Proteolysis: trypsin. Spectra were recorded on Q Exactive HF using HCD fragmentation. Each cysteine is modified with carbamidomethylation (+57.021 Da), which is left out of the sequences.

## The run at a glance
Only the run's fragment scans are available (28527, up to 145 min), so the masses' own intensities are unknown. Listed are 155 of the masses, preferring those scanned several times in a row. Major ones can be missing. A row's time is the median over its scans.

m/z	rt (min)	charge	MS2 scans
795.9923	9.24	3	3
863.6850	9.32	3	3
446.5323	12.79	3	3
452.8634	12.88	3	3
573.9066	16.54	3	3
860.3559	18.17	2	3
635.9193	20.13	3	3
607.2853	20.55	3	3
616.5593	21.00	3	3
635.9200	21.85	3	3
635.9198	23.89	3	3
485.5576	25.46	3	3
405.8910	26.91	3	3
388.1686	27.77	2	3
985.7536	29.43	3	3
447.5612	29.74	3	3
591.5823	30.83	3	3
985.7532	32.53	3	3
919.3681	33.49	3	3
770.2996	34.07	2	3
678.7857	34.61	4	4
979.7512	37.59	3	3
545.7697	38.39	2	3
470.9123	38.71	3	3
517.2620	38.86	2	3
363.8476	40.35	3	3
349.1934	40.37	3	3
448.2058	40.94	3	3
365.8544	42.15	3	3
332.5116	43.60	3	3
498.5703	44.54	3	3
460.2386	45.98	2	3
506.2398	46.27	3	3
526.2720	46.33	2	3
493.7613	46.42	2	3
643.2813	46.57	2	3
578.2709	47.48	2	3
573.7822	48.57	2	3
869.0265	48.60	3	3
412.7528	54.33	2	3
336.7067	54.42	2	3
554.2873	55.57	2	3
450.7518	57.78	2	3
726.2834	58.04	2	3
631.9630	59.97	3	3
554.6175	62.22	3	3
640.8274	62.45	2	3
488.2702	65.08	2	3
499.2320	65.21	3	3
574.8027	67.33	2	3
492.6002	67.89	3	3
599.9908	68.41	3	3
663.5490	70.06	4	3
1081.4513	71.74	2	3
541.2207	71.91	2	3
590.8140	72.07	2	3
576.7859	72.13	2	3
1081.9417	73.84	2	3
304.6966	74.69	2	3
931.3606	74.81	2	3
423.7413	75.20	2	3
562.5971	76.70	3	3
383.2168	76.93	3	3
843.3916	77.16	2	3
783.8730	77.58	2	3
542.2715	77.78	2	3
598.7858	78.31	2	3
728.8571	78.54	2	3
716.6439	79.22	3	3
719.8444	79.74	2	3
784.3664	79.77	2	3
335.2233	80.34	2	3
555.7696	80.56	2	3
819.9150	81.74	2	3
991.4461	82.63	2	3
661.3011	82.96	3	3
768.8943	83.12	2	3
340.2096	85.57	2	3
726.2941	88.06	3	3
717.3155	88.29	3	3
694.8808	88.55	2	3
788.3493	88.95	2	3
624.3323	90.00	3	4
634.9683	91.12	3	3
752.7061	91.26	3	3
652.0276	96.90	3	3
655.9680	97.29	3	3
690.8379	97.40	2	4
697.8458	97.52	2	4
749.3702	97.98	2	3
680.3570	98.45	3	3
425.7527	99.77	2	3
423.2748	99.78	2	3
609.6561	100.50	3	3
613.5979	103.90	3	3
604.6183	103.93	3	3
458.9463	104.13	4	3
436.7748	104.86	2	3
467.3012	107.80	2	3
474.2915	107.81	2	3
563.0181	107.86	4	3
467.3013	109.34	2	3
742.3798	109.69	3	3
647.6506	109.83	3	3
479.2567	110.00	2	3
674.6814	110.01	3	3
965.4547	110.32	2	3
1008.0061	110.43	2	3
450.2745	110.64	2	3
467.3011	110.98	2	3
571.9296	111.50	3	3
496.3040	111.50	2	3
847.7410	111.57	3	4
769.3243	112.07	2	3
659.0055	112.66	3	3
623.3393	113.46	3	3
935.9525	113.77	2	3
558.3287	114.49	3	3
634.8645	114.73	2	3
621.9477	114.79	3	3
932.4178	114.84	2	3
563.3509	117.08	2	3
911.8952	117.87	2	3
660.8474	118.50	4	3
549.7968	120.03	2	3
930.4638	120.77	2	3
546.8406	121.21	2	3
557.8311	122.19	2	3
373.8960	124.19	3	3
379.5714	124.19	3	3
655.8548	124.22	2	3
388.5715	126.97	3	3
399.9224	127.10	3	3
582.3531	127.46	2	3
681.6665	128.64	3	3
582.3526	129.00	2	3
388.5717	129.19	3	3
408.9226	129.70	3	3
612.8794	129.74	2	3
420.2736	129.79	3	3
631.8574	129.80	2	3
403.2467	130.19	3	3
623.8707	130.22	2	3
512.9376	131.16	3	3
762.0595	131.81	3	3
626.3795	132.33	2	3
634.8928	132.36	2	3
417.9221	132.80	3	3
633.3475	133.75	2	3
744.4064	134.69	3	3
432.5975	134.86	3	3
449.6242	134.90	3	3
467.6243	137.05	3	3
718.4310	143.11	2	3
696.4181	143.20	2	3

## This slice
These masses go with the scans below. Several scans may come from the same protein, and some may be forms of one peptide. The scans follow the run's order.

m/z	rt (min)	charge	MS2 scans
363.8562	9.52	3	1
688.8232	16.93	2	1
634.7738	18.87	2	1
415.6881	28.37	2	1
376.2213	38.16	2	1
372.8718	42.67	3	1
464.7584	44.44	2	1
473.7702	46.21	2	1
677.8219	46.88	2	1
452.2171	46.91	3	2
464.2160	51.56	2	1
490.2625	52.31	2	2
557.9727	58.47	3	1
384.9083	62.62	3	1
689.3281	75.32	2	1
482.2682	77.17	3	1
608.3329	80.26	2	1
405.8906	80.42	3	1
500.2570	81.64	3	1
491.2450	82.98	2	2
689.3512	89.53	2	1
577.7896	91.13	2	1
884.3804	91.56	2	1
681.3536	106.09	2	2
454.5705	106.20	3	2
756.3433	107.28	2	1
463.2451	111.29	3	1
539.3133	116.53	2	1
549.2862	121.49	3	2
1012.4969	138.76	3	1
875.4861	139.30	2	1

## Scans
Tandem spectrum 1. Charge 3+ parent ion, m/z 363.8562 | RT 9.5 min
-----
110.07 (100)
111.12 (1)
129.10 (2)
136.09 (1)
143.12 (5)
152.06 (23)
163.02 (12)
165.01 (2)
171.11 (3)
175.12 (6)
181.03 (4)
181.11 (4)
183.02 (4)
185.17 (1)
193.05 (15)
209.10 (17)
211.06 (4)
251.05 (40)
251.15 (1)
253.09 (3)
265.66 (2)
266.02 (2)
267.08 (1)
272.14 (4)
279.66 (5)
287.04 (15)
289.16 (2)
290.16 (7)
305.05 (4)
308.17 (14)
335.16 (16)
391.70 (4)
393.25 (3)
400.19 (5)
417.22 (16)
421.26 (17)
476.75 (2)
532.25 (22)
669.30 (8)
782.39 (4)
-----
What each peak is:
H immonium 110.07
y4+ 532.25
b2+ 209.10
b4+ 421.26
y3+ 417.22
y5++ 335.16
b3+ 308.17
y5+ 669.30
b3-H2O+ 290.16
y1+ 175.12
y3-NH3+ 400.19
int(AV-CO) 143.12
b5++ 279.66
a2+ 181.11
y6++ 391.70
y6+ 782.39
y2-NH3+ 272.14
int(AV) 171.11
int(HD) 253.09
y2+ 289.16
y8++ 476.75
int(LH) 251.15
First choice: HAVLHDQNR, probability 0.99

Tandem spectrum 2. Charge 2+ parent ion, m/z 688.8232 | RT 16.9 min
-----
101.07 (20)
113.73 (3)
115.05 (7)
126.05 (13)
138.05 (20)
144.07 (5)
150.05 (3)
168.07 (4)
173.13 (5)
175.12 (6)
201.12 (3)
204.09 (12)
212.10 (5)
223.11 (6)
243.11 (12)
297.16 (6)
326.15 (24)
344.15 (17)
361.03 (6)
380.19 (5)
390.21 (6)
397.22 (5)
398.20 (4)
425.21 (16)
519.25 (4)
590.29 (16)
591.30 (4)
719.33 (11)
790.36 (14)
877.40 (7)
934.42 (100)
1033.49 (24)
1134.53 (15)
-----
What each peak is:
y9+ 934.42
y10+ 1033.49
b4-H2O+ 326.15
Q immonium 101.07
b4+ 344.15
y5+ 590.29
b5-H2O+ 425.21
y11+ 1134.53
y7+ 790.36
b3+ 243.11
y6+ 719.33
b2+ 115.05
y8+ 877.40
y3+ 390.21
y1+ 175.12
int(TV-CO) 173.13
y4+ 519.25
int(TV) 201.12
First choice: GGQTVGSAEAESQR, probability 0.99

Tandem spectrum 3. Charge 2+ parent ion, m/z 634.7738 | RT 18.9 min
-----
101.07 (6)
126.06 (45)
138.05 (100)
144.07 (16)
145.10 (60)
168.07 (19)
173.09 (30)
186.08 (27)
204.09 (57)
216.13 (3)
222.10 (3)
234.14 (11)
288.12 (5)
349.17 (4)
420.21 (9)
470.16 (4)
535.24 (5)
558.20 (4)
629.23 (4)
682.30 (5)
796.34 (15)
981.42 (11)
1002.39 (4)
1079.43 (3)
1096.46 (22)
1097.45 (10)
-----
What each peak is:
a2+ 145.10
b2+ 173.09
y10+ 1096.46
y7+ 796.34
y9+ 981.42
y2+ 234.14
y4+ 420.21
Q immonium 101.07
b3+ 288.12
y5+ 535.24
y6+ 682.30
y3+ 349.17
y10-NH3+ 1079.43
y2-H2O+ 216.13
First choice: TADGQNFDADSK, probability 0.99

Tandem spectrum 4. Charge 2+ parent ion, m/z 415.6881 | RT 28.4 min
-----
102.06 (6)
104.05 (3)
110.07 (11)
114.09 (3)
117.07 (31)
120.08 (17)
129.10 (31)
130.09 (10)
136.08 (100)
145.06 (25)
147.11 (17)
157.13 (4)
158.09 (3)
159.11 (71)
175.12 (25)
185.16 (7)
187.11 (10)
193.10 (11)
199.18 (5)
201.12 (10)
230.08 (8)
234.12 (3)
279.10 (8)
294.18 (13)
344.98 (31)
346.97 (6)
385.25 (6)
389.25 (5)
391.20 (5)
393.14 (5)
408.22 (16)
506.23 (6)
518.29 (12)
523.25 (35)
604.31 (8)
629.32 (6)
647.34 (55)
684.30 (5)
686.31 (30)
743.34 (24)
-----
What each peak is:
Y immonium 136.08
y4+ 523.25
y1-H2O+ 129.10
a2+ 117.07
y5+ 686.31
b2+ 145.06
y6+ 743.34
F immonium 120.08
y1+ 147.11
y3+ 408.22
y2+ 294.18
y1-NH3+ 130.09
int(DN) 230.08
int(YD) 279.10
y4-NH3+ 506.23
y3-NH3+ 391.20
int(YDN) 393.14
First choice: SGYDNFK, probability 0.99

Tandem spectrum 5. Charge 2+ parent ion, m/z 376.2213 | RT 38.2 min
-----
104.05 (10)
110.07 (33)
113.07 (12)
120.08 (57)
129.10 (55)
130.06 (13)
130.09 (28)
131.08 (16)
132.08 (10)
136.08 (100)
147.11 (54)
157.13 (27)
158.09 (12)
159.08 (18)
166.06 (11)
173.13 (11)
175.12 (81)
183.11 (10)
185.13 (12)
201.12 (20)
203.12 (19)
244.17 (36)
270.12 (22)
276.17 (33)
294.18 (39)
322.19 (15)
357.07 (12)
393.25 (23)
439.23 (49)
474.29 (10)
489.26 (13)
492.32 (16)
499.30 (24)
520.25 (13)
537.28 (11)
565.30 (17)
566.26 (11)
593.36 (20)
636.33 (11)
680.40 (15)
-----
What each peak is:
F immonium 120.08
y1-H2O+ 129.10
y1+ 147.11
y2+ 294.18
y2-H2O+ 276.17
y1-NH3+ 130.09
y3+ 393.25
y5+ 593.36
b2+ 159.08
y4+ 492.32
a2+ 131.08
y6+ 680.40
First choice: ASTVVFK, probability 0.99

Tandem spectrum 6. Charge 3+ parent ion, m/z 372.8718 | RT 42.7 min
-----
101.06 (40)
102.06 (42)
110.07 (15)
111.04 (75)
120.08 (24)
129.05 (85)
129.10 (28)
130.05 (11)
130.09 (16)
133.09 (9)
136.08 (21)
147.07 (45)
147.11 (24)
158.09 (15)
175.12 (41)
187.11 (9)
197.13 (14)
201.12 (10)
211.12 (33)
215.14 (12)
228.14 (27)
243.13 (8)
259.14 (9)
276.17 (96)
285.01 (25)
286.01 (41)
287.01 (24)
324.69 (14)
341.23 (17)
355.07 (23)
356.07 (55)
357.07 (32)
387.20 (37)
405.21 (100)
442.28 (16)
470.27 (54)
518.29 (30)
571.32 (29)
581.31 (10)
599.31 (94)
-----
What each peak is:
y3+ 405.21
y2+ 276.17
b5+ 599.31
b4+ 470.27
E immonium 102.06
y1+ 175.12
y3-H2O+ 387.20
b2-NH3+ 211.12
y4+ 518.29
a5+ 571.32
b2+ 228.14
b3+ 341.23
a4+ 442.28
y1-NH3+ 158.09
int(LE-CO) 215.14
b5-H2O+ 581.31
y2-NH3+ 259.14
int(LE) 243.13
First choice: ARLEELETR, probability 0.99

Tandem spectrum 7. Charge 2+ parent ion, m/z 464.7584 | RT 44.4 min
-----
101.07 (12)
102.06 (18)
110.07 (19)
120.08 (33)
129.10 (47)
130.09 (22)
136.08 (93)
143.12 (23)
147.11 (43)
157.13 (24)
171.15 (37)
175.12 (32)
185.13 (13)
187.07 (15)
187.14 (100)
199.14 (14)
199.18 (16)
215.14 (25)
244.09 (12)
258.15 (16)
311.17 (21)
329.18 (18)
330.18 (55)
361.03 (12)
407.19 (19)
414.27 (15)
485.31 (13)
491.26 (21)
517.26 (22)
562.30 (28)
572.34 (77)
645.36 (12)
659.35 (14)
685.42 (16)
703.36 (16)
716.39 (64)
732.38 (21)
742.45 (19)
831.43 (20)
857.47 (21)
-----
What each peak is:
y6+ 572.34
y1-H2O+ 129.10
y1+ 147.11
y1-NH3+ 130.09
y9+ 857.47
y8+ 742.45
int(GISA) 329.18
y7+ 685.42
int(GIS) 258.15
b2+ 187.07
y4+ 414.27
y5+ 485.31
b3+ 244.09
First choice: AN[+0.9840]GISAGPIK, probability 0.99

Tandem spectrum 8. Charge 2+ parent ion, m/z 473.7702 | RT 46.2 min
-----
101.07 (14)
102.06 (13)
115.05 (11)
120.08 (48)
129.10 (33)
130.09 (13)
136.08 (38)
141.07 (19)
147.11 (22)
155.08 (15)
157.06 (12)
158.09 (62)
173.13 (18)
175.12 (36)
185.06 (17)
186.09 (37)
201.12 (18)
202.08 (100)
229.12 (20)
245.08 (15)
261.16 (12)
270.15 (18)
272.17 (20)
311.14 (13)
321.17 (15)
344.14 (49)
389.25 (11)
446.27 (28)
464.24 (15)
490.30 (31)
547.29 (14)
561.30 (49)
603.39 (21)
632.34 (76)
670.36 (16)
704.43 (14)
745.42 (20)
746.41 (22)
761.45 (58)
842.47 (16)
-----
What each peak is:
a2+ 158.09
y7+ 761.45
b2+ 186.09
y1+ 175.12
y4+ 490.30
y5+ 603.39
y6+ 704.43
y3+ 389.25
First choice: NAGTLTLTR, probability 0.99

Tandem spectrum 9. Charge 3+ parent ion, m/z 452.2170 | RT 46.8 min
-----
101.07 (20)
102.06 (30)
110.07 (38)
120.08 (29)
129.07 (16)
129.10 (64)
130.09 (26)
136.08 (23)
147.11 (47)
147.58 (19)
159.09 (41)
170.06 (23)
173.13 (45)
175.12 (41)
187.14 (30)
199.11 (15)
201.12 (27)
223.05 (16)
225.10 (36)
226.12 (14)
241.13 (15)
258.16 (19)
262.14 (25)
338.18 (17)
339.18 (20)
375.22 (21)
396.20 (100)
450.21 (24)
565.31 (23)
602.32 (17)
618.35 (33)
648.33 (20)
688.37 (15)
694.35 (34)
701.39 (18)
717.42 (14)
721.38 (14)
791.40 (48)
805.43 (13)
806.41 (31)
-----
What each peak is:
y1-H2O+ 129.10
y1+ 147.11
W immonium 159.09
H immonium 110.07
b2+ 225.10
E immonium 102.06
y1-NH3+ 130.09
y2+ 262.14
b4+ 450.21
y3+ 375.22
Q immonium 101.07
y5+ 648.33
First choice: HSPQEQSWLDK, probability 0.99

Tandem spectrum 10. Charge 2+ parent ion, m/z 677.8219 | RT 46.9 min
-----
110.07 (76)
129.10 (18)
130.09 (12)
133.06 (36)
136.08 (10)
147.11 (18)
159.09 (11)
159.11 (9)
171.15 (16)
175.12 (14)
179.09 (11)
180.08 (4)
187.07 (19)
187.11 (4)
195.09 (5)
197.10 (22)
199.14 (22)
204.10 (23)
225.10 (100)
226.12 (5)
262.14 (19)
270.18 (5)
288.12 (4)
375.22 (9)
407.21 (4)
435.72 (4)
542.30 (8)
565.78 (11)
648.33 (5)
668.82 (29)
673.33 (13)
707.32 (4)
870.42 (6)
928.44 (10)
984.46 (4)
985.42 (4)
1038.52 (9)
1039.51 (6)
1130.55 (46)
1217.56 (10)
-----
The same neutral mass as scan 9, in a different charge state and at about the same time. Shared peaks include that scan's b2+, y1+, y2+, y3+ and y5+.
What each peak is:
b2+ 225.10
H immonium 110.07
y9+ 1130.55
parent-H2O++ 668.82
a2+ 197.10
y2+ 262.14
y1+ 147.11
y1-H2O+ 129.10
y1-NH3+ 130.09
W immonium 159.09
y9++ 565.78
y10+ 1217.56
y3+ 375.22
y5+ 648.33
int(PQ) 226.12
b6+ 707.32
First choice: HSPQEQSWLDK, probability 0.99

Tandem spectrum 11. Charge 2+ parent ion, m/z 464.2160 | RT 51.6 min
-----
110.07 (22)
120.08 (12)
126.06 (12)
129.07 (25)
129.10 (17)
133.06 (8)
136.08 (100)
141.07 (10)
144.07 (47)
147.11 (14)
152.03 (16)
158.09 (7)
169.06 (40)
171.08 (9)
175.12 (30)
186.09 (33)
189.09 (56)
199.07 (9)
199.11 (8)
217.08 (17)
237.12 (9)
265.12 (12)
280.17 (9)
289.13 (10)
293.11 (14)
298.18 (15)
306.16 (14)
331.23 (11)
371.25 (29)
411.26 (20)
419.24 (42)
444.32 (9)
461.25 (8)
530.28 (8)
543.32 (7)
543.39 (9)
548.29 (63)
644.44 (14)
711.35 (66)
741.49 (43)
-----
What each peak is:
Y immonium 136.08
y5+ 711.35
y4+ 548.29
a2+ 189.09
y3+ 419.24
y1+ 175.12
b2+ 217.08
y2+ 306.16
int(YE) 293.11
int(TY) 265.12
y2-NH3+ 289.13
b2-H2O+ 199.07
int(TY-CO) 237.12
y4-H2O+ 530.28
y1-NH3+ 158.09
First choice: DTYEIMR, probability 0.99

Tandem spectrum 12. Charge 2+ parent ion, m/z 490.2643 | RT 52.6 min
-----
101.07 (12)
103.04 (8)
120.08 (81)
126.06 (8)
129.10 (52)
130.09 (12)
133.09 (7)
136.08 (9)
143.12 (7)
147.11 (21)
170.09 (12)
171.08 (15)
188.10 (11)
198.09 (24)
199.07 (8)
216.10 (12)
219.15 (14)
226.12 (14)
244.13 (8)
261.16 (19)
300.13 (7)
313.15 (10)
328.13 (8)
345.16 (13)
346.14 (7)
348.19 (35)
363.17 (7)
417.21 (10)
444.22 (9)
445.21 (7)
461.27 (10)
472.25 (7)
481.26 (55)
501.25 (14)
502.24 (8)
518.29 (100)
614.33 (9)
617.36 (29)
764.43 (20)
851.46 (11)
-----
What each peak is:
y5+ 518.29
F immonium 120.08
parent-H2O++ 481.26
y1-H2O+ 129.10
y3+ 348.19
y6+ 617.36
b2-H2O+ 198.09
y1+ 147.11
y7+ 764.43
y2+ 261.16
b5-H2O+ 501.25
b3-H2O+ 345.16
a1+ 101.07
b2+ 216.10
y1-NH3+ 130.09
a2+ 188.10
y8+ 851.46
y4+ 461.27
b6-H2O+ 614.33
b4-H2O+ 444.22
b2-NH3+ 199.07
y2-NH3+ 244.13
b3-NH3+ 346.14
b3+ 363.17
b4-NH3+ 445.21
First choice: QSFVGLSNK, probability 0.99

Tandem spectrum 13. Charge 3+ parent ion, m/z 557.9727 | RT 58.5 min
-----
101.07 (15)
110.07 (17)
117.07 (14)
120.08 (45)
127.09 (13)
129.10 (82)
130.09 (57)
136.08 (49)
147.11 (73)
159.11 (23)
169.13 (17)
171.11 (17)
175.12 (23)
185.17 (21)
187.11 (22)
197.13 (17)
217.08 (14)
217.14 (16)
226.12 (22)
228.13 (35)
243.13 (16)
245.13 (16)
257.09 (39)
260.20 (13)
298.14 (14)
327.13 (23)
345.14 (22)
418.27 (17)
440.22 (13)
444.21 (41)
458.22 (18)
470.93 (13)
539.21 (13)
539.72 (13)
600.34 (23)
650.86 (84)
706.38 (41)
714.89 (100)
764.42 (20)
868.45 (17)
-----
What each peak is:
y13++ 714.89
y12++ 650.86
y1-H2O+ 129.10
y1+ 147.11
y1-NH3+ 130.09
y13-NH3++ 706.38
int(VQ) 228.13
y3++ 159.11
y11++ 600.34
int(SV) 187.11
b3-H2O+ 226.12
y14++ 764.42
y4+ 418.27
int(GI) 171.11
Q immonium 101.07
int(DT) 217.08
a2+ 117.07
y2+ 260.20
First choice: GSVQTVRPLSNDTGIK, probability 0.99

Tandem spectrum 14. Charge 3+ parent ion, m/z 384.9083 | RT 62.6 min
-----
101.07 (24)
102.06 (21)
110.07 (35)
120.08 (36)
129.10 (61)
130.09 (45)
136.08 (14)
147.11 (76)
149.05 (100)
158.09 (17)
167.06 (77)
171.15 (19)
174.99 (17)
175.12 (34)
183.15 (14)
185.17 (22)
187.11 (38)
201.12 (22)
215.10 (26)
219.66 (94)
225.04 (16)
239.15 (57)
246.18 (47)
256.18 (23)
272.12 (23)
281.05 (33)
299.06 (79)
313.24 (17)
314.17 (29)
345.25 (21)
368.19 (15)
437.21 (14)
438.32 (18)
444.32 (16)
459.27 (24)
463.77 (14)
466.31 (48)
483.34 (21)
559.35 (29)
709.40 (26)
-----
What each peak is:
y1+ 147.11
y1-H2O+ 129.10
b2-NH3+ 239.15
b4+ 466.31
y2+ 246.18
y1-NH3+ 130.09
b2-NH3++ 120.08
y5+ 559.35
int(DVV) 314.17
b6+ 709.40
Q immonium 101.07
b2+ 256.18
y3+ 345.25
a4+ 438.32
y4+ 444.32
First choice: VRPLQDVVVK, probability 0.99

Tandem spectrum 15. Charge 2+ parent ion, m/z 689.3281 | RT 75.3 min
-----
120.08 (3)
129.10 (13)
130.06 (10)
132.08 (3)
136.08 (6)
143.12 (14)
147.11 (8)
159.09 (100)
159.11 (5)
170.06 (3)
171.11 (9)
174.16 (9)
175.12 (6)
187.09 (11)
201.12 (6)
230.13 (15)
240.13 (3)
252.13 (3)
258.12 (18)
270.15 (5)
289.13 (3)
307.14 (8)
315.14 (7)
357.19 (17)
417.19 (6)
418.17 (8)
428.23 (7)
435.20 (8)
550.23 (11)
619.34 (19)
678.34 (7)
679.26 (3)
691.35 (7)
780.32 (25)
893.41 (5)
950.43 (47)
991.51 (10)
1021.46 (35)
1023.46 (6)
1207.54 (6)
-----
What each peak is:
W immonium 159.09
y8+ 950.43
y9+ 1021.46
y6+ 780.32
int(AW) 258.12
b3+ 357.19
int(AW-CO) 230.13
a2+ 143.12
y1-H2O+ 129.10
y4+ 550.23
b2+ 171.11
y3-NH3+ 418.17
y3+ 435.20
y2+ 307.14
y1+ 147.11
b4+ 428.23
int(WAG) 315.14
y10+ 1207.54
y3-H2O+ 417.19
y7+ 893.41
y2-H2O+ 289.13
First choice: VAWAGLTEDQCK, probability 0.99

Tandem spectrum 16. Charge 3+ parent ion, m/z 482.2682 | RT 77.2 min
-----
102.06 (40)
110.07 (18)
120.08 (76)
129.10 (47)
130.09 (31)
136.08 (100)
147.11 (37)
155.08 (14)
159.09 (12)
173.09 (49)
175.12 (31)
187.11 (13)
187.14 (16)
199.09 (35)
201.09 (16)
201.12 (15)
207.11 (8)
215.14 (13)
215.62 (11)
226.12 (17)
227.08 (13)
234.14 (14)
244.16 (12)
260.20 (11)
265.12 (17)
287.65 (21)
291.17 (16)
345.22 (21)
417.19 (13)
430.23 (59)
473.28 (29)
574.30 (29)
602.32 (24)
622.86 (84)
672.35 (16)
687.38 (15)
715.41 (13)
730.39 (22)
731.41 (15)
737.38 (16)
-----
What each peak is:
Y immonium 136.08
y10++ 622.86
a2+ 173.09
E immonium 102.06
y1+ 175.12
y4+ 473.28
y5+ 602.32
b6+ 730.39
y3+ 345.22
b2+ 201.09
y11++ 687.38
y6+ 715.41
First choice: AEYRPLLEQAVR, probability 0.99

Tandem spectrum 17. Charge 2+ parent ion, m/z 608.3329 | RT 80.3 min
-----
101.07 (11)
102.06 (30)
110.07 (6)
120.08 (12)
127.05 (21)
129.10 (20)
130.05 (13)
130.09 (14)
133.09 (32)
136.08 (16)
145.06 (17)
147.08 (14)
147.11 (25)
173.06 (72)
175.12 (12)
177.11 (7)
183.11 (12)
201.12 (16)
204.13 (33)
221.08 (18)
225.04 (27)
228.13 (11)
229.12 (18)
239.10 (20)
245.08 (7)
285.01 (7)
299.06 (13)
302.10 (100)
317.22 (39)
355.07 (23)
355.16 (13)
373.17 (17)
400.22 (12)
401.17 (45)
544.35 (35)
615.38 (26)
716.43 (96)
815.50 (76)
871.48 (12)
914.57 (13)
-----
What each peak is:
b3+ 302.10
y8+ 716.43
y9+ 815.50
b2+ 173.06
b4+ 401.17
y3+ 317.22
y6+ 544.35
y2+ 204.13
E immonium 102.06
y7+ 615.38
y1+ 147.11
y1-H2O+ 129.10
int(EV) 229.12
a4+ 373.17
a2+ 145.06
int(VT) 201.12
y1-NH3+ 130.09
y10+ 914.57
int(VT-H2O) 183.11
int(GGI) 228.13
int(DE) 245.08
First choice: GDEVVTAGGILGK, probability 0.99

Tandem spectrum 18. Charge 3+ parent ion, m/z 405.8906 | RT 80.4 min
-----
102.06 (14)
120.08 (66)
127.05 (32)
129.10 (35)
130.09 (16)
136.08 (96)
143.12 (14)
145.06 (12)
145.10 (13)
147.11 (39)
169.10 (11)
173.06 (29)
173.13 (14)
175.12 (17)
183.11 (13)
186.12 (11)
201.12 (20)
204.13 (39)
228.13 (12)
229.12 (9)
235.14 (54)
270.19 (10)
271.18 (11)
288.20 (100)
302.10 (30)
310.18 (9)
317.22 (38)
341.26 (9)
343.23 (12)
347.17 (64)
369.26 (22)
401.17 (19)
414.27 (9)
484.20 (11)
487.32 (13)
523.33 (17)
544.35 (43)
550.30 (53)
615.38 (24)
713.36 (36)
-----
The same neutral mass as scan 17, at another charge and at about the same time. The peaks in common include that scan's b2+, b3+, b4+, y1+, y2+, y3+, y6+ and y7+.
What each peak is:
y6+ 544.35
y2+ 204.13
y1+ 147.11
y3+ 317.22
y1-H2O+ 129.10
b3+ 302.10
b2+ 173.06
y7+ 615.38
b4+ 401.17
y1-NH3+ 130.09
E immonium 102.06
y5+ 487.32
a2+ 145.06
int(GGI) 228.13
y2-H2O+ 186.12
First choice: GDEVVTAGGILGK, probability 0.99

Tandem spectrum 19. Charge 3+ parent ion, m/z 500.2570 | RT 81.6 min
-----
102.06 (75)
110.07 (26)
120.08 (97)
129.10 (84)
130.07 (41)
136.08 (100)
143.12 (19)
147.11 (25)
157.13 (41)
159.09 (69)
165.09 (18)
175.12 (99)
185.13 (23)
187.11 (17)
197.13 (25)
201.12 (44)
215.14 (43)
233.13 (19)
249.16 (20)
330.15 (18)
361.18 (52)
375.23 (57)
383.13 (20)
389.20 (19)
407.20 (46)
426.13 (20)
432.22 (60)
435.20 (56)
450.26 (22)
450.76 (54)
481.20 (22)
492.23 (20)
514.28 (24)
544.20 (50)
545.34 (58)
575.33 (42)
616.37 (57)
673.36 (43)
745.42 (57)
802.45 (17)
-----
What each peak is:
y1+ 175.12
E immonium 102.06
y5+ 545.34
y6+ 616.37
y7+ 745.42
y3+ 375.23
b5+ 544.20
a3+ 330.15
First choice: MPEGEPIEAGIVTR, probability 0.90

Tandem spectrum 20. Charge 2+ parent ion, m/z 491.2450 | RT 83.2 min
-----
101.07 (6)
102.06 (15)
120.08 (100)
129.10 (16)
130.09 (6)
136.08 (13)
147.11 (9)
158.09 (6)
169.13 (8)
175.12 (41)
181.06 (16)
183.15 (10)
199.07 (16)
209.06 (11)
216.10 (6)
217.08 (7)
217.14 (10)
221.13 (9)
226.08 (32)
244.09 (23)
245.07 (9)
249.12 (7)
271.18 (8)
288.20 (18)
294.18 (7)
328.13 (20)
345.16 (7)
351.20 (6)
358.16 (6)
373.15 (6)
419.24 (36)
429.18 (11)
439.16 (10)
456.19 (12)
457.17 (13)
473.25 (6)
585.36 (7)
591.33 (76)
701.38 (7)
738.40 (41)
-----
What each peak is:
F immonium 120.08
y5+ 591.33
y1+ 175.12
y6+ 738.40
y3+ 419.24
b2-H2O+ 226.08
b2+ 244.09
y2+ 288.20
a1+ 102.06
int(FT-CO) 221.13
y2-NH3+ 271.18
int(FT) 249.12
b3-H2O+ 373.15
y1-NH3+ 158.09
a2+ 216.10
First choice: ENFTAMLR, probability 0.99

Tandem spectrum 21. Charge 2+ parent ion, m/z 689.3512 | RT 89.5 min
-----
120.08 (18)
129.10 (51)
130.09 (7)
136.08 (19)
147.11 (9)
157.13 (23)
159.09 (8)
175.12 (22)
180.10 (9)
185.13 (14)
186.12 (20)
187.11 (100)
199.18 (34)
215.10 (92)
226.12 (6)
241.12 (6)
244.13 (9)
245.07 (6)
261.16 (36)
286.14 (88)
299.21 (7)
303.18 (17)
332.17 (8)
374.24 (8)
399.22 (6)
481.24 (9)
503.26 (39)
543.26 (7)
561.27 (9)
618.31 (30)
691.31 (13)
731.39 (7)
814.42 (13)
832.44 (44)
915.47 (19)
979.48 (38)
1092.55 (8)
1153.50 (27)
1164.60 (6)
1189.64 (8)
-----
What each peak is:
a2+ 187.11
b2+ 215.10
b3+ 286.14
y1-H2O+ 129.10
y7+ 832.44
y8+ 979.48
y2+ 261.16
y5+ 618.31
int(AL-CO) 157.13
y8-CH4SO+ 915.47
int(AL) 185.13
y7-H2O+ 814.42
y8-H2O++ 481.24
y1+ 147.11
y2-NH3+ 244.13
int(ALM[+15.9949]) 332.17
y9+ 1092.55
y3+ 374.24
y1-NH3+ 130.09
y6+ 731.39
b4+ 399.22
int(DE) 245.07
First choice: DVALM[+15.9949]TIDEINK, probability 0.99

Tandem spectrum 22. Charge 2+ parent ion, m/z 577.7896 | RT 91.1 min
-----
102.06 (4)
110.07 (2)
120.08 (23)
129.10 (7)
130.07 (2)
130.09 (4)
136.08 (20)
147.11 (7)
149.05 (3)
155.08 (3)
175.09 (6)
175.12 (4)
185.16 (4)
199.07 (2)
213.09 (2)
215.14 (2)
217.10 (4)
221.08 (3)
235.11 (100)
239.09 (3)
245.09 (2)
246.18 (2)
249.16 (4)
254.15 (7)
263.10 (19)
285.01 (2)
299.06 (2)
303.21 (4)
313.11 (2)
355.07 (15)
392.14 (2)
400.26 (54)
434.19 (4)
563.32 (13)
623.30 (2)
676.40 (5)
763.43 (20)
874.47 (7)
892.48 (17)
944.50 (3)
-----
What each peak is:
a2+ 235.11
y4+ 400.26
F immonium 120.08
Y immonium 136.08
y7+ 763.43
b2+ 263.10
y8+ 892.48
y5+ 563.32
y8-H2O+ 874.47
int(PGV) 254.15
y1-H2O+ 129.10
y1+ 147.11
y6+ 676.40
E immonium 102.06
y1-NH3+ 130.09
y3+ 303.21
int(PG) 155.08
y2+ 246.18
b2-H2O+ 245.09
b3+ 392.14
First choice: DFESLYPGVK, probability 0.99

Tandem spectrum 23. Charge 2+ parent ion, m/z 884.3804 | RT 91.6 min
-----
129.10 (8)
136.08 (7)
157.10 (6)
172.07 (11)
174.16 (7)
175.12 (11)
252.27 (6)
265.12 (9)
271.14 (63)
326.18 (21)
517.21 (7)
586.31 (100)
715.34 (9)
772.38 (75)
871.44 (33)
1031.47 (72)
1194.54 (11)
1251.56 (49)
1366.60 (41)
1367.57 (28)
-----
What each peak is:
y5+ 586.31
y7+ 772.38
y9+ 1031.47
b3+ 271.14
y11+ 1251.56
y8+ 871.44
y1+ 175.12
y10+ 1194.54
int(GN) 172.07
y6+ 715.34
a2+ 129.10
Y immonium 136.08
b5+ 517.21
b2+ 157.10
First choice: VGNMDGYCVGEPWGAR, probability 0.99

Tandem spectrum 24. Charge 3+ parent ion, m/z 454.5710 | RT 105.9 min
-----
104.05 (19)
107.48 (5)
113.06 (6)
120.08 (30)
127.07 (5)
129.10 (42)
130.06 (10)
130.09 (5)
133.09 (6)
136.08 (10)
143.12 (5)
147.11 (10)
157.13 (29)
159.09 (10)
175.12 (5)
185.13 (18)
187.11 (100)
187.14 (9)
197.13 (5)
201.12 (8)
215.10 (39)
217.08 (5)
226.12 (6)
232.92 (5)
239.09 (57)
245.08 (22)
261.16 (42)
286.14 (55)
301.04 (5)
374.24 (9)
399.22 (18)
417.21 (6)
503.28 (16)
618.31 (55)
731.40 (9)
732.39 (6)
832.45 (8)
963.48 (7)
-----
Against scan 21, the neutral mass is about 16.00 Da lighter. Shared peaks include that scan's b3+, b4+, y1+, y2+, y3+, y5+, y6+ and y7+. Moved by the same mass: that scan's y8+ to 963.48.
What each peak is:
a2+ 187.11
y5+ 618.31
b3+ 286.14
y2+ 261.16
y1-H2O+ 129.10
b2+ 215.10
int(AL-CO) 157.13
int(DE) 245.08
M immonium 104.05
b4+ 399.22
int(AL) 185.13
y4+ 503.28
y1+ 147.11
y6+ 731.40
y3+ 374.24
y7+ 832.45
y8+ 963.48
int(DE-CO) 217.08
y1-NH3+ 130.09
First choice: DVALMTIDEINK, probability 0.99

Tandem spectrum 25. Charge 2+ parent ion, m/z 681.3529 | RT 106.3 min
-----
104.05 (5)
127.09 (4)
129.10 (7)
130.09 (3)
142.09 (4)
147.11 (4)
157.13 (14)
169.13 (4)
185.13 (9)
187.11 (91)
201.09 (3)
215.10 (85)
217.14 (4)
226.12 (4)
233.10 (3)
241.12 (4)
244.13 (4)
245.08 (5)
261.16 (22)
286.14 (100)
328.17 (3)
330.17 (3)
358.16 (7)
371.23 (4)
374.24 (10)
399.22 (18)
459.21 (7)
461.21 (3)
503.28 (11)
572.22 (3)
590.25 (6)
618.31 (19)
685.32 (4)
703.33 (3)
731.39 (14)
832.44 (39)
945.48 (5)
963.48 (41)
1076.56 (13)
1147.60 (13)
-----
Same neutral mass as scan 24, at another charge and at about the same time. Recurring here: that scan's y1+, y2+, y3+, y4+, y5+, y6+, y7+ and y8+.
What each peak is:
b3+ 286.14
a2+ 187.11
b2+ 215.10
y8+ 963.48
y7+ 832.44
y2+ 261.16
y5+ 618.31
b4+ 399.22
y6+ 731.39
int(AL-CO) 157.13
y10+ 1147.60
y9+ 1076.56
y4+ 503.28
y3+ 374.24
int(AL) 185.13
int(IDE) 358.16
y1-H2O+ 129.10
int(TIDE) 459.21
int(DE) 245.08
M immonium 104.05
y8-H2O+ 945.48
y1+ 147.11
y2-NH3+ 244.13
a4+ 371.23
int(MTID) 461.21
int(MT) 233.10
int(TID) 330.17
y1-NH3+ 130.09
First choice: DVALMTIDEINK, probability 0.99

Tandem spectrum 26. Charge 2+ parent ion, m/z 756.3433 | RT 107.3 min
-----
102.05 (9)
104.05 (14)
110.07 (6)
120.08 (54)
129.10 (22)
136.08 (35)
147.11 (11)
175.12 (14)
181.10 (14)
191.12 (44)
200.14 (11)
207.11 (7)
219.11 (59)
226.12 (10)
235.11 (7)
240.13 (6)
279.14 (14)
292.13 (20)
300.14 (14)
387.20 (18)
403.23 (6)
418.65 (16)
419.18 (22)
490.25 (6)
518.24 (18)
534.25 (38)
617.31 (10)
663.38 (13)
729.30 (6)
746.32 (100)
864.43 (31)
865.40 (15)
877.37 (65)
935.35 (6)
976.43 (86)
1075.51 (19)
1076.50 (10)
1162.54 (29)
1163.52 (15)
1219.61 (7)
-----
What each peak is:
y6+ 746.32
y8+ 976.43
y7+ 877.37
b2+ 219.11
F immonium 120.08
a2+ 191.12
y4+ 534.25
y10+ 1162.54
b4-H2O+ 419.18
y9+ 1075.51
b5-H2O+ 518.24
M immonium 104.05
y1+ 175.12
b6-H2O+ 617.31
y6-NH3+ 729.30
First choice: AFMSVVMPDNMNR, probability 0.99

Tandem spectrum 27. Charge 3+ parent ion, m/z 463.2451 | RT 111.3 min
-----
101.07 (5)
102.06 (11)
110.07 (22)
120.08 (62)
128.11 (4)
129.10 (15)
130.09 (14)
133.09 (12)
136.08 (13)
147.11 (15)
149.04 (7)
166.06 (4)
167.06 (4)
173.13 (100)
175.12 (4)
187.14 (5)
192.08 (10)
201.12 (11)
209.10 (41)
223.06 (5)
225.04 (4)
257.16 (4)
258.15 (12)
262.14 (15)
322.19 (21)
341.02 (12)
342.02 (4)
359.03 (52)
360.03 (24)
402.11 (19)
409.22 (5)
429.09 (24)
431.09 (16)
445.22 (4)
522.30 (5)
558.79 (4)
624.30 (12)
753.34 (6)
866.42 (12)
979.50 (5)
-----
What each peak is:
a2+ 173.13
F immonium 120.08
int(AH) 209.10
H immonium 110.07
int(LAH) 322.19
y1-H2O+ 129.10
y1+ 147.11
y1-NH3+ 130.09
y5+ 624.30
y2-NH3+ 258.15
y7+ 866.42
E immonium 102.06
b2+ 201.12
y6+ 753.34
b4+ 409.22
b5+ 522.30
Q immonium 101.07
y8+ 979.50
y2-H2O+ 257.16
y9++ 558.79
First choice: SLAHLLEDSFQK, probability 0.99

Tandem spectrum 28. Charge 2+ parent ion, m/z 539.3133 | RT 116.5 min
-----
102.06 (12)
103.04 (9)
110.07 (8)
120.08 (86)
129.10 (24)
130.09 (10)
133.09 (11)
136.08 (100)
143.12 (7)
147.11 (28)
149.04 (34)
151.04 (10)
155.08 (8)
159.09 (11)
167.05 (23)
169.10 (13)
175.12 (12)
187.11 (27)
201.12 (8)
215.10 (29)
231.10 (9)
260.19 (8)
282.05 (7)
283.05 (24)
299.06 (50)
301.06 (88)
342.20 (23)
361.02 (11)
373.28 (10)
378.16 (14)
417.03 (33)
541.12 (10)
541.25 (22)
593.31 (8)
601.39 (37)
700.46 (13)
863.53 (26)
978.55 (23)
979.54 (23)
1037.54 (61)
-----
What each peak is:
Y immonium 136.08
y5+ 601.39
b2+ 215.10
y1+ 147.11
a2+ 187.11
y7+ 863.53
y1-H2O+ 129.10
y8+ M+1 979.54
int(VEL) 342.20
y8+ 978.55
b3+ 378.16
y6+ 700.46
E immonium 102.06
y1-NH3+ 130.09
y3+ 373.28
y2+ 260.19
First choice: VDYVVELLK, probability 0.99

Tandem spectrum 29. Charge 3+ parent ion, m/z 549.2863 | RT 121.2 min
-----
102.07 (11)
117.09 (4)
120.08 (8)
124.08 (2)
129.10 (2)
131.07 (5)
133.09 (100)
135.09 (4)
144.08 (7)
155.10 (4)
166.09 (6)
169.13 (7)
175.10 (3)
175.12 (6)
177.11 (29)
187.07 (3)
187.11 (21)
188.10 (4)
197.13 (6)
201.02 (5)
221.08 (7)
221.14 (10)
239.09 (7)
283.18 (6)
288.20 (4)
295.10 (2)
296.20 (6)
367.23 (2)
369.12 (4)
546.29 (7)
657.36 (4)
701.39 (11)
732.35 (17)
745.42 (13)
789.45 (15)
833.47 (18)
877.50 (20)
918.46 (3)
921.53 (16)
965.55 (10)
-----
What each peak is:
a2+ 187.11
y6+ 732.35
F immonium 120.08
y4+ 546.29
y1+ 175.12
y2+ 288.20
y8+ 918.46
First choice: DVPVVAFSVGEEELR, probability 0.90

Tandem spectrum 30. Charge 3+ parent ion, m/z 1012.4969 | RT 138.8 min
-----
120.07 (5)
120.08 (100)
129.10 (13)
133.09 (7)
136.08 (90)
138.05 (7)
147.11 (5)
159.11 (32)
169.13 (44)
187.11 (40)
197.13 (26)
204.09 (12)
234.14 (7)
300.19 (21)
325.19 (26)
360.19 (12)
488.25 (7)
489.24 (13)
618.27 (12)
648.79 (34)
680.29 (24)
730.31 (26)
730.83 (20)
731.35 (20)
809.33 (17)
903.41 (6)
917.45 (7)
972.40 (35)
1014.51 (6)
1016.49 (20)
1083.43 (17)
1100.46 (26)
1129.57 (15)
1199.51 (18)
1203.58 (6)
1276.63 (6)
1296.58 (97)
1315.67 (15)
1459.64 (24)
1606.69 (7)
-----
What each peak is:
F immonium 120.08
y11+ 1296.58
Y immonium 136.08
int(PV-CO) 169.13
b2+ 187.11
y8+ 972.40
y11++ 648.79
a2+ 159.11
y9+ 1100.46
int(PV) 197.13
int(PVQ) 325.19
y12++ 730.31
y12+ 1459.64
y6+ 680.29
b3+ 300.19
y10+ 1199.51
y9-NH3+ 1083.43
y7+ 809.33
b12+ 1315.67
y1-H2O+ 129.10
int(PVYE) 489.24
int(PVY) 360.19
y2+ 234.14
y13+ 1606.69
b8+ 917.45
y1+ 147.11
First choice: SVLPVYEELN[+0.9840]GLLFYPVQYEGEEMSK picked at isotope +1, probability 0.90

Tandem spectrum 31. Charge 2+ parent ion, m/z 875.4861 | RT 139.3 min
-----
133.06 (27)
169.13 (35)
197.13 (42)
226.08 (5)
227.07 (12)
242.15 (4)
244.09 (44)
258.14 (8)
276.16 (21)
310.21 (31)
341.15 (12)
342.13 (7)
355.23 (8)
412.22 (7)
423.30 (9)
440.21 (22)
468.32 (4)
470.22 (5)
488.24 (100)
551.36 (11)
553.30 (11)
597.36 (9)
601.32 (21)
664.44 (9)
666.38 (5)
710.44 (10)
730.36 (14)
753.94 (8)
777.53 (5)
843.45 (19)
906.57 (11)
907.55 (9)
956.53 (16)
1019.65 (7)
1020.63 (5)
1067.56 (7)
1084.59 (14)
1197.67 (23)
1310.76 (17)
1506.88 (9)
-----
What each peak is:
y4+ 488.24
b2+ 244.09
int(PV) 197.13
int(PV-CO) 169.13
int(PVI) 310.21
y10+ 1197.67
b4+ 440.21
y5+ 601.32
y2+ 276.16
y7+ 843.45
y11+ 1310.76
y8+ 956.53
y9+ 1084.59
y6+ 730.36
b2-NH3+ 227.07
b3+ 341.15
int(PVILQ) 551.36
b5+ 553.30
y13+ 1506.88
int(PVIL) 423.30
int(PVILQL) 664.44
y2-H2O+ 258.14
int(ILQ) 355.23
y13++ 753.94
y9-NH3+ 1067.56
a4+ 412.22
int(PDE) 342.13
b2-H2O+ 226.08
y4-H2O+ 470.22
b6+ 666.38
int(LQ) 242.15
int(ILQL) 468.32
First choice: DQPVILQLLEIPDEK, probability 0.99

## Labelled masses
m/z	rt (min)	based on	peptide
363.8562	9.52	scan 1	HAVLHDQNR
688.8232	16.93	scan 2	GGQTVGSAEAESQR
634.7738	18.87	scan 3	TADGQNFDADSK
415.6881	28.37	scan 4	SGYDNFK
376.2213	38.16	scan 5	ASTVVFK
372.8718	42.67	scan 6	ARLEELETR
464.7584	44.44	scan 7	AN[+0.9840]GISAGPIK
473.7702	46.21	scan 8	NAGTLTLTR
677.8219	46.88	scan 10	HSPQEQSWLDK
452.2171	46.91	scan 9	HSPQEQSWLDK
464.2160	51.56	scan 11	DTYEIMR
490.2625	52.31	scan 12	QSFVGLSNK
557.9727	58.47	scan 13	GSVQTVRPLSNDTGIK
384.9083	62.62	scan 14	VRPLQDVVVK
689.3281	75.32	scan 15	VAWAGLTEDQCK
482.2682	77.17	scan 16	AEYRPLLEQAVR
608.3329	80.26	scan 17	GDEVVTAGGILGK
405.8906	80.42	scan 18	GDEVVTAGGILGK
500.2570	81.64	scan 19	MPEGEPIEAGIVTR
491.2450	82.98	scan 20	ENFTAMLR
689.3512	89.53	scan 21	DVALM[+15.9949]TIDEINK
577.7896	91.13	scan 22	DFESLYPGVK
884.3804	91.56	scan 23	VGNMDGYCVGEPWGAR
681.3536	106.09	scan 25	DVALMTIDEINK
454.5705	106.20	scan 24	DVALMTIDEINK
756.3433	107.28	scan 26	AFMSVVMPDNMNR
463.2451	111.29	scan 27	SLAHLLEDSFQK
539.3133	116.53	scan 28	VDYVVELLK
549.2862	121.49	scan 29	DVPVVAFSVGEEELR
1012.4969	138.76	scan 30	SVLPVYEELN[+0.9840]GLLFYPVQYEGEEMSK picked at isotope +1
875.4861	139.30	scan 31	DQPVILQLLEIPDEK